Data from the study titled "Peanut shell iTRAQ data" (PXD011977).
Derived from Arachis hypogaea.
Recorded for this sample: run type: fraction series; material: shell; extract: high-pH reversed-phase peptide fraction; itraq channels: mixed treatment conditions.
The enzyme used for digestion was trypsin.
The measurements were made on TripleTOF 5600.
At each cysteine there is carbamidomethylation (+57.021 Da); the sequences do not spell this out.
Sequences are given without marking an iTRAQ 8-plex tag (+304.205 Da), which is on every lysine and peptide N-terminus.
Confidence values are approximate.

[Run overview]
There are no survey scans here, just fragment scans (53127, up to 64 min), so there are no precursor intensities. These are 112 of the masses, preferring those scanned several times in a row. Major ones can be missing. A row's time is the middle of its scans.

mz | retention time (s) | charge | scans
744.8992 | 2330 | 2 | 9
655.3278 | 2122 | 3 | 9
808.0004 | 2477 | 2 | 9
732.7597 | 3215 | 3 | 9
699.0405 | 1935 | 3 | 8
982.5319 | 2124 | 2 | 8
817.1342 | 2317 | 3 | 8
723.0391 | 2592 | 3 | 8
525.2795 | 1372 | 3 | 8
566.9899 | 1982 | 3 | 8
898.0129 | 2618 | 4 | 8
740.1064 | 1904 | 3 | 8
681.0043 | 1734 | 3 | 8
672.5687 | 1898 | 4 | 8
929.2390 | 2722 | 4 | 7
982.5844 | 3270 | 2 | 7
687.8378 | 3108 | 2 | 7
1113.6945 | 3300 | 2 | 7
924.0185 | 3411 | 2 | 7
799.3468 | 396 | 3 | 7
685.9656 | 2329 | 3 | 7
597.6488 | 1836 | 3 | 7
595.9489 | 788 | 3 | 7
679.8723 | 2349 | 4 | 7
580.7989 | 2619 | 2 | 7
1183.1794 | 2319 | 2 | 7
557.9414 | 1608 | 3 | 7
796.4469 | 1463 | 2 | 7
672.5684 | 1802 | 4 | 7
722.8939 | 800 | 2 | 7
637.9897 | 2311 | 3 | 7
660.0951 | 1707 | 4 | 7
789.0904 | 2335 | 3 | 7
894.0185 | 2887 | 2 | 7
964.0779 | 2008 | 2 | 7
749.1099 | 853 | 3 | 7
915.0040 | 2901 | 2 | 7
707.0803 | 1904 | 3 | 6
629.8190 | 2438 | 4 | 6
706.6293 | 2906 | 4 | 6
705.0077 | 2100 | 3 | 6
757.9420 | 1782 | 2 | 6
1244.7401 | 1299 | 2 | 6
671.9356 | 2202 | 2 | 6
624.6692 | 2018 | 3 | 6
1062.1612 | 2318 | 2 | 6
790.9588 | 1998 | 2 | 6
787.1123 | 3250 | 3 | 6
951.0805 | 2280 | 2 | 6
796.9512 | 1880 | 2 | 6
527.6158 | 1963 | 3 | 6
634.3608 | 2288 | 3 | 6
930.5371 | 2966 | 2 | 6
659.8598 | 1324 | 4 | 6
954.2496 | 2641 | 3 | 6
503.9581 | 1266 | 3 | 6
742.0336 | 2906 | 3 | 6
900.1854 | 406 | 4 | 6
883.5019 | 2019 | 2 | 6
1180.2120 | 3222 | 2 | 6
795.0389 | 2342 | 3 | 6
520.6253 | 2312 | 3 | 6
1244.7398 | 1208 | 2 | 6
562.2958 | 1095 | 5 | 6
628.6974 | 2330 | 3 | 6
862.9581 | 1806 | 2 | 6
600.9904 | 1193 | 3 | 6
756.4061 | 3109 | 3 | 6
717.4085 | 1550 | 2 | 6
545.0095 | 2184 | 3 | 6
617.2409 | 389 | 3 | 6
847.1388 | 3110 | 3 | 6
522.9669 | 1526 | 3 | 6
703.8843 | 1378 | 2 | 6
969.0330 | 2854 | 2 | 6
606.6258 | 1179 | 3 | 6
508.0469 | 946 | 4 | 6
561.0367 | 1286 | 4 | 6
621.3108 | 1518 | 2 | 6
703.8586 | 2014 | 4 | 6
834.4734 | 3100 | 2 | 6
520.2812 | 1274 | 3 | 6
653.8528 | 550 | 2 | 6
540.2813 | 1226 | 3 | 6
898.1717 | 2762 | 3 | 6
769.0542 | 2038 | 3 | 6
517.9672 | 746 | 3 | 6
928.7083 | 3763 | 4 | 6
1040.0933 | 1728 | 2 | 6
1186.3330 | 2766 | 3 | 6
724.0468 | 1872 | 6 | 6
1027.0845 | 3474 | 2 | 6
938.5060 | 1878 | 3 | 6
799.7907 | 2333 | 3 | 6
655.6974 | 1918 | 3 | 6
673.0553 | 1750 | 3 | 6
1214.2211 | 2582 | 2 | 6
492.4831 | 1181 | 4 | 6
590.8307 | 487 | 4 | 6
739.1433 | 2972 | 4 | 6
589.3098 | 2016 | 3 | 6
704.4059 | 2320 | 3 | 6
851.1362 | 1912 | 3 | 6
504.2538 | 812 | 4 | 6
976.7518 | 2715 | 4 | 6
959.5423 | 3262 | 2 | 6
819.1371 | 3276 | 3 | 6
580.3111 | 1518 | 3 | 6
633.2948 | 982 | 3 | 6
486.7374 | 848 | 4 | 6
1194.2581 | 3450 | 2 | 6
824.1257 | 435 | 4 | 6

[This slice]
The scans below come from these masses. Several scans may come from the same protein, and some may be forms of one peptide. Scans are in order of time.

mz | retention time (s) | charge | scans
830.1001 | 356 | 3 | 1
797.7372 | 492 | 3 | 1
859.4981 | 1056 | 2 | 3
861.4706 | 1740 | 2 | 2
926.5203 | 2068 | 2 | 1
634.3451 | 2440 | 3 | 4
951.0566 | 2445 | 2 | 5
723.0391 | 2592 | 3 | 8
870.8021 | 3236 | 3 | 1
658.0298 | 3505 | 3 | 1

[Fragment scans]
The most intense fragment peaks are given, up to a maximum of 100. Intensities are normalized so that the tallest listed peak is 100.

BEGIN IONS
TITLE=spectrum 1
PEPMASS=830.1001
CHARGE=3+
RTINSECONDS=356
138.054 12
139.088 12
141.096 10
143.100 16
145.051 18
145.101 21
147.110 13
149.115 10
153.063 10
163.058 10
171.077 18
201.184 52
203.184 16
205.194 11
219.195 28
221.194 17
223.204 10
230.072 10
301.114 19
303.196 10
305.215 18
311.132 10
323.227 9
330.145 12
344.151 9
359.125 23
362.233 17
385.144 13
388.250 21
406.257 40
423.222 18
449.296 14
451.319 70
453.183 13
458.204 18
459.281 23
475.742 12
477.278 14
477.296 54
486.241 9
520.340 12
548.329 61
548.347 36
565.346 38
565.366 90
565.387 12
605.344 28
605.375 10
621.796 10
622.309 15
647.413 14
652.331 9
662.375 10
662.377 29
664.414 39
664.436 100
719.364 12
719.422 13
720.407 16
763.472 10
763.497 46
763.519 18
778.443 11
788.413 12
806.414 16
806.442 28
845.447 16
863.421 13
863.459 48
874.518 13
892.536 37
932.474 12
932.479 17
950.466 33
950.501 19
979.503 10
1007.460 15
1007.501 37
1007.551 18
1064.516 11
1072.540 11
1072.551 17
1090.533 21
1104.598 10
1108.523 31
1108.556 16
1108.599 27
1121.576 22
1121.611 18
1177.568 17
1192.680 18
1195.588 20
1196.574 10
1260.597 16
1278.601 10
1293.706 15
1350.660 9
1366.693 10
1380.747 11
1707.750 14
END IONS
Proposed peptides:
  TAAGGGSGSGTSTANDEVVNK 0.99
Identified fragments: {"y1": 451.32, "y2": 565.37, "y3": 664.44, "y4": 763.50, "y5": 892.54, "y6": 1007.55, "y7": 1121.61, "y9": 1293.71, "y10": 1380.75, "b1": 406.26, "b2": 477.30, "b3": 548.33, "b4": 605.34, "b5": 662.38, "b7": 806.44, "b8": 863.46, "b9": 950.50, "b10": 1007.50, "b11": 1108.56, "b12": 1195.59, "y3-NH3": 647.41, "y5-H2O": 874.52, "y7-NH3": 1104.60, "b2-H2O": 459.28, "b7-H2O": 788.41, "b8-H2O": 845.45, "b9-H2O": 932.47, "b11-H2O": 1090.53, "b12-H2O": 1177.57, "b13-H2O": 1278.60, "b17-H2O": 1707.75, "a2": 449.30, "a3": 520.34, "a7": 778.44, "internal AND": 301.11, "tag ion": 305.22}

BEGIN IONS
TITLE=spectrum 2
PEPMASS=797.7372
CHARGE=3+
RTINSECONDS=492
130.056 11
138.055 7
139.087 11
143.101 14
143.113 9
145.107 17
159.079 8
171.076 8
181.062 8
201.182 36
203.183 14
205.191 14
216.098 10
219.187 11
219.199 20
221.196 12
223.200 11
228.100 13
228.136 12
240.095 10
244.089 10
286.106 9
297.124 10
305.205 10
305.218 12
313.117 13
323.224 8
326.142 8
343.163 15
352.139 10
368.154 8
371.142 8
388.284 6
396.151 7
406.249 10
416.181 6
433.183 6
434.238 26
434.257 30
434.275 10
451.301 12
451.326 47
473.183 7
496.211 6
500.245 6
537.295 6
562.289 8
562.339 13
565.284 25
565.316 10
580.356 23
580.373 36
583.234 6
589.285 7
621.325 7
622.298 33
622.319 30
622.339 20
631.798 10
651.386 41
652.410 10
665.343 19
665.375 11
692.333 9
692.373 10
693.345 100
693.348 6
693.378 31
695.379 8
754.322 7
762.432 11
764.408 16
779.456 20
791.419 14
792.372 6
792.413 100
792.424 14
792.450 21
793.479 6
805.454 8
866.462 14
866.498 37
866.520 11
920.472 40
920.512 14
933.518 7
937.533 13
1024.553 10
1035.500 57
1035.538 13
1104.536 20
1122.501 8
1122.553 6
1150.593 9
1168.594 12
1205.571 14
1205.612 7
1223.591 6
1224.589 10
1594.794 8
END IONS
Proposed peptides:
  EMGAVQDSTGSSASQAEK 0.99
Identified fragments: {"y1": 451.33, "y2": 580.36, "y3": 651.39, "y4": 779.46, "y5": 866.50, "y6": 937.53, "y7": 1024.55, "y9": 1168.59, "b1": 434.26, "b3": 622.32, "b4": 693.35, "b5": 792.42, "b6": 920.47, "b7": 1035.50, "b8": 1122.55, "b9": 1223.59, "y2-H2O": 562.34, "y4-NH3": 762.43, "y6-NH3": 920.51, "y9-H2O": 1150.59, "b8-H2O": 1104.54, "b9-H2O": 1205.57, "a2": 537.30, "internal GAV": 228.14, "internal VQD": 343.16, "internal SQAE": 416.18}

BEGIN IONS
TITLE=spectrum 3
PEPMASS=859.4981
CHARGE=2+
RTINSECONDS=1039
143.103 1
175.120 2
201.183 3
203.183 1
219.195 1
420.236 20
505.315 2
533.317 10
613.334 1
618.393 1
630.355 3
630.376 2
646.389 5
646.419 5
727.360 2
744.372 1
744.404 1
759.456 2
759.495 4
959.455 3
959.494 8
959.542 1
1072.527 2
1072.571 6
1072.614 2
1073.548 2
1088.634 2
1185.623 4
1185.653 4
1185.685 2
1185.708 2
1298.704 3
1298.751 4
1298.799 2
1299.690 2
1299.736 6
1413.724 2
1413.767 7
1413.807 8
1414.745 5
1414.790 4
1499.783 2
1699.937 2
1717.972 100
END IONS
Proposed peptides:
  DIIISQNPSISAR 0.99
Identified fragments: {"y1": 175.12, "y6": 630.36, "y7": 744.40, "y9": 959.49, "y10": 1072.57, "y11": 1185.65, "y12": 1298.75, "b1": 420.24, "b2": 533.32, "b3": 646.42, "b4": 759.50, "b7": 1088.63, "b8": 1185.69, "y6-NH3": 613.33, "y7-NH3": 727.36, "prec": 1717.97}

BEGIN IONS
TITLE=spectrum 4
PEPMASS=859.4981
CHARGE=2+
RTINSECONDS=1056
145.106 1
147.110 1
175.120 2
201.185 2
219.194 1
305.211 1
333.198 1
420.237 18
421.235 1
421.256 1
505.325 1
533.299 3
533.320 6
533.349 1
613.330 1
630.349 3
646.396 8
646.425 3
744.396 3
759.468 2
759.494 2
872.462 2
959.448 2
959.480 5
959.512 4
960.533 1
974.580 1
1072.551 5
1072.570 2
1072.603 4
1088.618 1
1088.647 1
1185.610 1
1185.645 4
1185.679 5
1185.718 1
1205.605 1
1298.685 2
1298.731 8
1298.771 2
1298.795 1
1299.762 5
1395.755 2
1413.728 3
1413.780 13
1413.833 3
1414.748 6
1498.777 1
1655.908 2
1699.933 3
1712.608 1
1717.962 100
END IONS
The same precursor as scan 3 and at about the same time. Recurring here: that scan's b8, y1, y6, y7, y9, y10, y11 and y12.
Proposed peptides:
  DIIISQNPSISAR 0.99
Identified fragments: {"y1": 175.12, "y5": 533.30, "y6": 630.35, "y7": 744.40, "y8": 872.46, "y9": 959.48, "y10": 1072.57, "y11": 1185.65, "y12": 1298.73, "b1": 420.24, "b2": 533.32, "b3": 646.40, "b4": 759.49, "b6": 974.58, "b7": 1088.62, "b8": 1185.68, "y6-NH3": 613.33, "a2": 505.33, "prec": 1717.96, "tag ion": 305.21}

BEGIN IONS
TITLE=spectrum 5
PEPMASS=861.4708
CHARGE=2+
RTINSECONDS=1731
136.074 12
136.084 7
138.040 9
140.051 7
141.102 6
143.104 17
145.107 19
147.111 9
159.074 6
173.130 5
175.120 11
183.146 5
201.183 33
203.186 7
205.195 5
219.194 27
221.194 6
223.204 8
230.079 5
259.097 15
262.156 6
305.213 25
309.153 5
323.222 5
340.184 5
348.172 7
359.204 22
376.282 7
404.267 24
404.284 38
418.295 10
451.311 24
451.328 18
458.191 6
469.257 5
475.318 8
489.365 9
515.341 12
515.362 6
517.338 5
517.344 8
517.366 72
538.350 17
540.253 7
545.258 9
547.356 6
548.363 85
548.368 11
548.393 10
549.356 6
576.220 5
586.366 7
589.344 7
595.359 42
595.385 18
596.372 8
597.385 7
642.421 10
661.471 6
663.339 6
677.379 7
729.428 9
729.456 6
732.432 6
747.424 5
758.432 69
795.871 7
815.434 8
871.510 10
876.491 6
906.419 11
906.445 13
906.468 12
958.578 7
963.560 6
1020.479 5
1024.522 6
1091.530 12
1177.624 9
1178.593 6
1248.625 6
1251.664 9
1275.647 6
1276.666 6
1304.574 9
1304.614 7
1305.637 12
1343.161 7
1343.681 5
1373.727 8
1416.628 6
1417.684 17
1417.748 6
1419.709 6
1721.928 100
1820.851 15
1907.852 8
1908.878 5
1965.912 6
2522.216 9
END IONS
Proposed peptides:
  LGNLNFVDADSPR 0.90
Identified fragments: {"y1": 175.12, "y3": 359.20, "y5": 545.26, "y8": 906.42, "y9": 1020.48, "y12": 1304.61, "b1": 418.30, "b2": 475.32, "b6": 963.56, "tag ion": 305.21}

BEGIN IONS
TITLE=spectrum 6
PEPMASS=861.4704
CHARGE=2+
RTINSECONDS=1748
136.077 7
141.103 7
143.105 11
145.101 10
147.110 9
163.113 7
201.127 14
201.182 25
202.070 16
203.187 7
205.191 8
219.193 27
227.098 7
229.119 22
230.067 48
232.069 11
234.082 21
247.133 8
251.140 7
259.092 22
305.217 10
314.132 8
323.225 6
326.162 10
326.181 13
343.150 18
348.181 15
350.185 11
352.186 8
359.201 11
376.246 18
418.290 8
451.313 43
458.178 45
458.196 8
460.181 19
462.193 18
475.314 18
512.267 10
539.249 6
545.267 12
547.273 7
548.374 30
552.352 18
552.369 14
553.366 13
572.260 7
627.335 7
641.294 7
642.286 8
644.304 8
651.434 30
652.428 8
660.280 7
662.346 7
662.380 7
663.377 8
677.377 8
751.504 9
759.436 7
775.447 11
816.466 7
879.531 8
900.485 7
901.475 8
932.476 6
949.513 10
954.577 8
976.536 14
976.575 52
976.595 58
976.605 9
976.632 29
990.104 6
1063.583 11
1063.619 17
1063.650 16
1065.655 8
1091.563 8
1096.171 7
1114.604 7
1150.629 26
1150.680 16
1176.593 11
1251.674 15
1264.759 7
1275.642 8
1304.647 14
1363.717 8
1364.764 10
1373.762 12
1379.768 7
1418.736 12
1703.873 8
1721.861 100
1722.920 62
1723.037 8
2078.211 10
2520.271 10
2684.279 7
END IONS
Same precursor as scan 5 and at about the same time. Shared peaks include scan 5's b1, b2, y3 and y5.
Proposed peptides:
  LGNLNFVDADSPR 0.50
Identified fragments: {"y3": 359.20, "y5": 545.27, "y12": 1304.65, "b1": 418.29, "b2": 475.31, "b10": 1363.72, "y6-H2O": 642.29, "y12-NH3++": 644.30}

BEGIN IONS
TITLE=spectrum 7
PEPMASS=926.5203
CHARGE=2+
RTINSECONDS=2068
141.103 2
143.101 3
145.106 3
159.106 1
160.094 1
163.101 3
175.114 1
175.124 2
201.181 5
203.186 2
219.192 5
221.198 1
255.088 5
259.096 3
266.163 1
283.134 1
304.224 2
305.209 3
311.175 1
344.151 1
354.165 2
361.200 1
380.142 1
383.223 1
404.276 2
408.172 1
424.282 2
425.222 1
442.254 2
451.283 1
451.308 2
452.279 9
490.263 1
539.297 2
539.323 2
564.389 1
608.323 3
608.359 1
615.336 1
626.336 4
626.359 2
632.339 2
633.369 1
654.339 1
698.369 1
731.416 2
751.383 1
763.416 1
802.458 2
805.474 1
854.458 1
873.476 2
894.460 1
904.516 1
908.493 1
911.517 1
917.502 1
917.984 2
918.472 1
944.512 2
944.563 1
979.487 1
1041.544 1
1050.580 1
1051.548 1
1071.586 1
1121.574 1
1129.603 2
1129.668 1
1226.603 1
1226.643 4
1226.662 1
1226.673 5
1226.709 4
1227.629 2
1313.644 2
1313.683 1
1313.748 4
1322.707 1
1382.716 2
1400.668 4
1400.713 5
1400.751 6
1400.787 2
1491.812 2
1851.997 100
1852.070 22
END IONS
Proposed peptides:
  FSSPGQAAAVSALWR 0.99
Identified fragments: {"y2": 361.20, "y5": 632.34, "y6": 731.42, "y7": 802.46, "y11": 1129.60, "y12": 1226.66, "y13": 1313.68, "y14": 1400.71, "b1": 452.28, "b2": 539.32, "b3": 626.34, "b6": 908.49, "b9": 1121.57, "b13": 1491.81, "y5-NH3": 615.34, "y14-H2O": 1382.72, "b3-H2O": 608.32, "a1": 424.28, "prec-H2O++": 917.50, "prec-NH3++": 917.98, "prec": 1852.00, "tag ion": 305.21}

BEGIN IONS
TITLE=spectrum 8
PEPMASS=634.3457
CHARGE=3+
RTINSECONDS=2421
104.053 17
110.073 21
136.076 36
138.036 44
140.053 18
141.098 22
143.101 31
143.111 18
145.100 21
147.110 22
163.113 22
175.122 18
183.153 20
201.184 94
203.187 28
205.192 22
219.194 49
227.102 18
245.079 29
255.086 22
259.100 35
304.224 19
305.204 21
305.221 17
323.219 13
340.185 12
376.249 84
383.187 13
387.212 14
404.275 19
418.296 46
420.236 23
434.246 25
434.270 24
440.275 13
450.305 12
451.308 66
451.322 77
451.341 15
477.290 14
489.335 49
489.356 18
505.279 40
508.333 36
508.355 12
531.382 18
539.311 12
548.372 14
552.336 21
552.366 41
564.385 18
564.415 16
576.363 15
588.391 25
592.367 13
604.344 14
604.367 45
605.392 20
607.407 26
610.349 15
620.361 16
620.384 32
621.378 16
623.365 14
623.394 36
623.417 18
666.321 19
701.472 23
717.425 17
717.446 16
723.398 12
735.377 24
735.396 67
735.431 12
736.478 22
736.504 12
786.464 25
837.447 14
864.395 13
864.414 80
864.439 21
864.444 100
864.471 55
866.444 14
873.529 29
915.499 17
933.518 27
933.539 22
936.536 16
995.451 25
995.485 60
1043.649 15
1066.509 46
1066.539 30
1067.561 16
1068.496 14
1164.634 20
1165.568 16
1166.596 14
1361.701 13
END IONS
Proposed peptides:
  ALMDEMAVIATK 0.99
Identified fragments: {"y1": 451.32, "y2": 552.37, "y3": 623.39, "y4": 736.48, "b1": 376.25, "b2": 489.34, "b3": 620.38, "b4": 735.40, "b5": 864.44, "b6": 995.49, "b7": 1066.51, "b8": 1165.57, "y3-H2O": 605.39, "immonium M": 104.05}

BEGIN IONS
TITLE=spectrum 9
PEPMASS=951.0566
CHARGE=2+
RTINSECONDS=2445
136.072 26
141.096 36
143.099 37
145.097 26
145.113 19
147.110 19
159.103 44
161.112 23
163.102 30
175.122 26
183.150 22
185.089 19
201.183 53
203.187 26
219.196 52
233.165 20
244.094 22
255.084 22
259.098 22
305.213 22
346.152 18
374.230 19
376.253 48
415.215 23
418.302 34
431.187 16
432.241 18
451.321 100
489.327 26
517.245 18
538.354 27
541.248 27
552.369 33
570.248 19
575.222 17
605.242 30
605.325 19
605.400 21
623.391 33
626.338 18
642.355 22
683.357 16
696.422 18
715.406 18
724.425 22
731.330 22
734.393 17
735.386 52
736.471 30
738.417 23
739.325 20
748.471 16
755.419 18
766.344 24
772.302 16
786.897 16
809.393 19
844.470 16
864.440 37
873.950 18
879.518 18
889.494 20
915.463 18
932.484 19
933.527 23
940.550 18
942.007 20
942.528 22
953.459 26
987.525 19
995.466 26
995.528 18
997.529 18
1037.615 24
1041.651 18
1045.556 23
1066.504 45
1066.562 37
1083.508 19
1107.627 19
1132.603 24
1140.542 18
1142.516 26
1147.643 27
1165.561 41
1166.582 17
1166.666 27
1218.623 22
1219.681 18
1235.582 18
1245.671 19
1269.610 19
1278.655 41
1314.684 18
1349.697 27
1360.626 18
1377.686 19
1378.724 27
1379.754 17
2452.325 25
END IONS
The same neutral mass as scan 8, in a different charge state and at about the same time. Shared peaks include that scan's b5, b6, b7, b8, y1, y2, y3 and y4.
Proposed peptides:
  ALMDEMAVIATK 0.99
Identified fragments: {"y1": 451.32, "y2": 552.37, "y3": 623.39, "y4": 736.47, "y7": 1037.62, "y8": 1166.67, "b1": 376.25, "b2": 489.33, "b4": 735.39, "b5": 864.44, "b6": 995.47, "b7": 1066.50, "b8": 1165.56, "b9": 1278.66, "b10": 1349.70, "y3-H2O": 605.40, "prec-H2O++": 942.01, "prec-NH3++": 942.53}

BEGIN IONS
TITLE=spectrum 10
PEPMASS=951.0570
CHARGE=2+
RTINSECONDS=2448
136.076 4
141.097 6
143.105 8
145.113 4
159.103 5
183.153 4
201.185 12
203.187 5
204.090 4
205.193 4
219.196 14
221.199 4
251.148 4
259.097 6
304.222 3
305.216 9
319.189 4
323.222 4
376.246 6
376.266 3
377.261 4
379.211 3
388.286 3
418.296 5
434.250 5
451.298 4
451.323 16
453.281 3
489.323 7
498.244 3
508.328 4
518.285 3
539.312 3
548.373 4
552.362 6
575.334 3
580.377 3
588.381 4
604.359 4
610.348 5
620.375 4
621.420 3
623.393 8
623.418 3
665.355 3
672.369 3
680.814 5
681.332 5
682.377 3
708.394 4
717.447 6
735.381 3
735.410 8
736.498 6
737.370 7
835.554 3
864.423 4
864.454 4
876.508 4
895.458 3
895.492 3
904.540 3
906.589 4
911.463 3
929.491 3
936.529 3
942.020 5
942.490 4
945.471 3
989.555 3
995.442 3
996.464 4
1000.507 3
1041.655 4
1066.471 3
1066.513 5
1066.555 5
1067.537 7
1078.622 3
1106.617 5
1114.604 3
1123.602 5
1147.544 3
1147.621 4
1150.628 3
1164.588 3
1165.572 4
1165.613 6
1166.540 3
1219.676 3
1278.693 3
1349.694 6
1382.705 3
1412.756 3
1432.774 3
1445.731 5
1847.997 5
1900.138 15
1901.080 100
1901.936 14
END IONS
The same precursor as scan 9 and at about the same time. Shared peaks include that scan's b1, b5, b7, b8, b10, y1, y2 and y3.
Proposed peptides:
  ALMDEMAVIATK 0.99
Identified fragments: {"y1": 451.32, "y2": 552.36, "y3": 623.39, "y4": 736.50, "y5": 835.55, "y6": 906.59, "y10": 1412.76, "b1": 376.25, "b3": 620.38, "b4": 735.41, "b5": 864.45, "b7": 1066.51, "b8": 1165.57, "b9": 1278.69, "b10": 1349.69, "y8-NH3++": 575.33, "b11-H2O": 1432.77, "prec-H2O++": 942.02}

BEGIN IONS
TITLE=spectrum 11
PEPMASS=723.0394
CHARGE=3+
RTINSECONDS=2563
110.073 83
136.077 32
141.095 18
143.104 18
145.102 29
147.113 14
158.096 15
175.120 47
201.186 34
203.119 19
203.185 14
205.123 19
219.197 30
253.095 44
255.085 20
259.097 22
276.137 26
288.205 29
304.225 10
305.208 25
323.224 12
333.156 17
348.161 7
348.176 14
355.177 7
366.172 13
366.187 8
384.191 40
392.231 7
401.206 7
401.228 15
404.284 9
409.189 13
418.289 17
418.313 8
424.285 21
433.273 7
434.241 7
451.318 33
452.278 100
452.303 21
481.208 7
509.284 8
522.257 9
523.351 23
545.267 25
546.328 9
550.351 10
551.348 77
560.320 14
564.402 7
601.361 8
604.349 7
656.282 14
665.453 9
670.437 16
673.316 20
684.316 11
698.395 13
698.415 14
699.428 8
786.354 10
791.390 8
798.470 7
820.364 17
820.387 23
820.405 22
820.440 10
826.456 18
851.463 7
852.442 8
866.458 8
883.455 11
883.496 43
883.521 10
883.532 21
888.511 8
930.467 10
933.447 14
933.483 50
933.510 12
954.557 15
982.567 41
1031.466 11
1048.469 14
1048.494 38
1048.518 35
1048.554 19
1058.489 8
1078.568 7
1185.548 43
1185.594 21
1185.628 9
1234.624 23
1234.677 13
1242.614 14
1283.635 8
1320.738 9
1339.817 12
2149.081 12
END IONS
Proposed peptides:
  FVFQGVHDLFQGSPER 0.99
Identified fragments: {"y1": 175.12, "y5": 545.27, "y6": 673.32, "y7": 820.39, "y8": 933.48, "y9": 1048.52, "y10": 1185.55, "b1": 452.28, "b2": 551.35, "b3": 698.42, "b5": 883.50, "b6": 982.57, "b7++": 560.32, "y3-NH3": 384.19, "y9-NH3": 1031.47, "b5-NH3": 866.46, "a1": 424.29, "a2": 523.35, "internal FQG": 333.16, "immonium H": 110.07}

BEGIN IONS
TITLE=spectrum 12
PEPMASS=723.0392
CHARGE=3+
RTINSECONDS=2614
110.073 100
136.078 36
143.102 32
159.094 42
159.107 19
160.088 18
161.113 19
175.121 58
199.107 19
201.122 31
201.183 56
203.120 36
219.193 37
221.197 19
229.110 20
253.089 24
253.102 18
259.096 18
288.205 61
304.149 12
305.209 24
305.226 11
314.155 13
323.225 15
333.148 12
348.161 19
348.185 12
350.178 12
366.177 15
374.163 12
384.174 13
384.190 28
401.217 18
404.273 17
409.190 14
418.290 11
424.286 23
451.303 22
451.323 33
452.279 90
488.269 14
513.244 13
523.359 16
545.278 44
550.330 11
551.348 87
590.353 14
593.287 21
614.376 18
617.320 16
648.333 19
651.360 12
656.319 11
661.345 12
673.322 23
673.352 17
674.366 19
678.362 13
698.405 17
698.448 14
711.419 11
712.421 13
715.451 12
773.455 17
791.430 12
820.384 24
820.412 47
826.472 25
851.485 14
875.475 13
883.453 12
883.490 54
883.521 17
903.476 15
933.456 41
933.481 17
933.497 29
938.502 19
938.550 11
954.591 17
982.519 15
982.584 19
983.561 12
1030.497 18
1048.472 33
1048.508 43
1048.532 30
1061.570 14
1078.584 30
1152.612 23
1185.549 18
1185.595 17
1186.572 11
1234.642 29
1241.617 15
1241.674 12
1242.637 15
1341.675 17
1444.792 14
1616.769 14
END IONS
The same precursor as scan 11. Recurring here: that scan's b6, y1, y5, y6, y7, y8, y9 and y10.
Proposed peptides:
  FVFQGVHDLFQGSPER 0.99
Identified fragments: {"y1": 175.12, "y3": 401.22, "y5": 545.28, "y6": 673.32, "y7": 820.38, "y8": 933.48, "y9": 1048.51, "y10": 1185.55, "y10++": 593.29, "y12": 1341.68, "y14": 1616.77, "b1": 452.28, "b2": 551.35, "b3": 698.41, "b4": 826.47, "b5": 883.49, "b6": 982.58, "b8": 1234.64, "b9++": 674.37, "y3-NH3": 384.19, "y9-H2O": 1030.50, "a1": 424.29, "a2": 523.36, "internal HDL": 366.18, "internal HDLF": 513.24, "immonium H": 110.07, "tag ion": 305.21}

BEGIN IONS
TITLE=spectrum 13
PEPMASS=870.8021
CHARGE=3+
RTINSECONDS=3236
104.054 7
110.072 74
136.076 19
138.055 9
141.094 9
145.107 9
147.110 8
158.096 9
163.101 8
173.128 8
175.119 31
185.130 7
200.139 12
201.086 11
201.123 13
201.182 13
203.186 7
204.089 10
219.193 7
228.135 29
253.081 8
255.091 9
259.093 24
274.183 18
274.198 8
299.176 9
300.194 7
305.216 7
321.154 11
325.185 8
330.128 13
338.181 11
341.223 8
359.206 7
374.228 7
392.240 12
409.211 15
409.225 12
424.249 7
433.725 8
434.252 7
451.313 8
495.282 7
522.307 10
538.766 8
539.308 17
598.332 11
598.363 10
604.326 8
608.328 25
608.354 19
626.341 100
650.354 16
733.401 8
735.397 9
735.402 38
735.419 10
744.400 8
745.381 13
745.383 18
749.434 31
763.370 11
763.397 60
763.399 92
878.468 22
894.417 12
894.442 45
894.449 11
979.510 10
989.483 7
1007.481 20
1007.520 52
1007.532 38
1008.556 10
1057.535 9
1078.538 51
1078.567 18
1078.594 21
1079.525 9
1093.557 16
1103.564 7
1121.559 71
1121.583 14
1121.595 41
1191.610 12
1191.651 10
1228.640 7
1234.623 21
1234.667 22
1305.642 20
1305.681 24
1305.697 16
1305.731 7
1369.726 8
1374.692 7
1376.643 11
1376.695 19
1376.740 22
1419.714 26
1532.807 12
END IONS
Proposed peptides:
  SFSHMLNLANLAEEVQIAYR 0.99
Identified fragments: {"y1": 175.12, "y2": 338.18, "y3": 409.23, "y4": 522.31, "y5": 650.35, "y6": 749.43, "y7": 878.47, "y8": 1007.52, "y9": 1078.57, "y10": 1191.65, "y11": 1305.68, "y12": 1376.70, "b1": 392.24, "b2": 539.31, "b3": 626.34, "b4": 763.40, "b5": 894.44, "b6": 1007.53, "b7": 1121.58, "b8": 1234.67, "b9": 1305.70, "b10": 1419.71, "b11": 1532.81, "y1-NH3": 158.10, "y2-NH3": 321.15, "b3-H2O": 608.33, "b4-H2O": 745.38, "b7-H2O": 1103.56, "internal LA": 185.13, "internal LN-CO": 200.14, "internal AE": 201.09, "internal LN": 228.14, "internal EE": 259.09, "internal AEE": 330.13, "immonium M": 104.05, "immonium H": 110.07, "immonium Y": 136.08}

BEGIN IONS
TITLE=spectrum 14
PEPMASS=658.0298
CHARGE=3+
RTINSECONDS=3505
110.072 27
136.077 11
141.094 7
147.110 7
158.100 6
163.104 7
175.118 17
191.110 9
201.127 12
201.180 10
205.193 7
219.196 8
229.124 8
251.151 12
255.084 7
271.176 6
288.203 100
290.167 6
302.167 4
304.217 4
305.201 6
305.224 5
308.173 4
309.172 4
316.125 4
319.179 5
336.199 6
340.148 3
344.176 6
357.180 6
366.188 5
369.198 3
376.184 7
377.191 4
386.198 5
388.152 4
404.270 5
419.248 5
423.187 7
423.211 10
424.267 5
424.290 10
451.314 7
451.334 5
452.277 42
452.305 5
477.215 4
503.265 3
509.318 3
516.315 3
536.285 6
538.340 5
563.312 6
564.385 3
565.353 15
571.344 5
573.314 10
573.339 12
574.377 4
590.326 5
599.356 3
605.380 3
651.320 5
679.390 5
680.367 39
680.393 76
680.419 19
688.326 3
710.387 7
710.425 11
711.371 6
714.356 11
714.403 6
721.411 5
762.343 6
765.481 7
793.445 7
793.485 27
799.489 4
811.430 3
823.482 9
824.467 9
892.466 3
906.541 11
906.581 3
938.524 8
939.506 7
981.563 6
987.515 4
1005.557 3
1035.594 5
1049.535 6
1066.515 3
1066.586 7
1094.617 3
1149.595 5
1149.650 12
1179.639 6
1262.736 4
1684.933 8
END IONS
Proposed peptides:
  FLDILQDLHGLDIR 0.99
Identified fragments: {"y1": 175.12, "y2": 288.20, "y4": 516.32, "y5": 573.34, "y6": 710.39, "y7": 823.48, "y10": 1179.64, "y10++": 590.33, "b1": 452.28, "b3": 680.39, "b4": 793.49, "b7": 1149.65, "b8": 1262.74, "b12": 1684.93, "y2-NH3": 271.18, "y3-NH3": 386.20, "y9-NH3": 1049.54, "a1": 424.29, "a4": 765.48, "internal LH": 251.15, "internal LHG": 308.17, "internal LQD": 357.18, "immonium H": 110.07}

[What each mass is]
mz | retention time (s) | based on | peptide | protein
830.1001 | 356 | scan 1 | TAAGGGSGSGTSTANDEVVNK | 26S proteasome non-ATPase regulatory subunit 2 homolog (A0A445E060)
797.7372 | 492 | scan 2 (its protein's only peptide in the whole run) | EMGAVQDSTGSSASQAEK | RRM domain-containing protein (A0A445BH67) (rests on one peptide)
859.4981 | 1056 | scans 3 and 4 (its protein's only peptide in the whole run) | DIIISQNPSISAR | Alpha/beta hydrolase fold-3 domain-containing protein (A0A445D803) (rests on one peptide)
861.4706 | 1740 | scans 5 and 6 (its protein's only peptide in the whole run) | LGNLNFVDADSPR | Phthiocerol/phthiodiolone dimycocerosyl transferase C-terminal domain-containing protein (A0A445E7G4) (rests on one peptide)
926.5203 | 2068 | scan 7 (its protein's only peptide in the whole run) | FSSPGQAAAVSALWR | Nuclear pore complex protein NUP35 (A0A445E5I6) (rests on one peptide)
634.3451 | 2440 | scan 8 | ALMDEMAVIATK | PEPC3
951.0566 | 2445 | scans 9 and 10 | ALMDEMAVIATK | PEPC3
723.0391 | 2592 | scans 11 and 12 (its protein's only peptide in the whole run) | FVFQGVHDLFQGSPER | COBW domain-containing protein (A0A6B9VBU7) (rests on one peptide)
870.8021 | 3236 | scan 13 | SFSHMLNLANLAEEVQIAYR | PEPC3
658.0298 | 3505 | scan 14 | FLDILQDLHGLDIR | PEPC3

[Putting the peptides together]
- Scans 8, 9, 10, 13 and 14: 3 peptides of phosphoenolpyruvate carboxylase (PEPC3, C9W979). These scans cover residues 41-54, 97-116 and 710-721 of its 966 residues.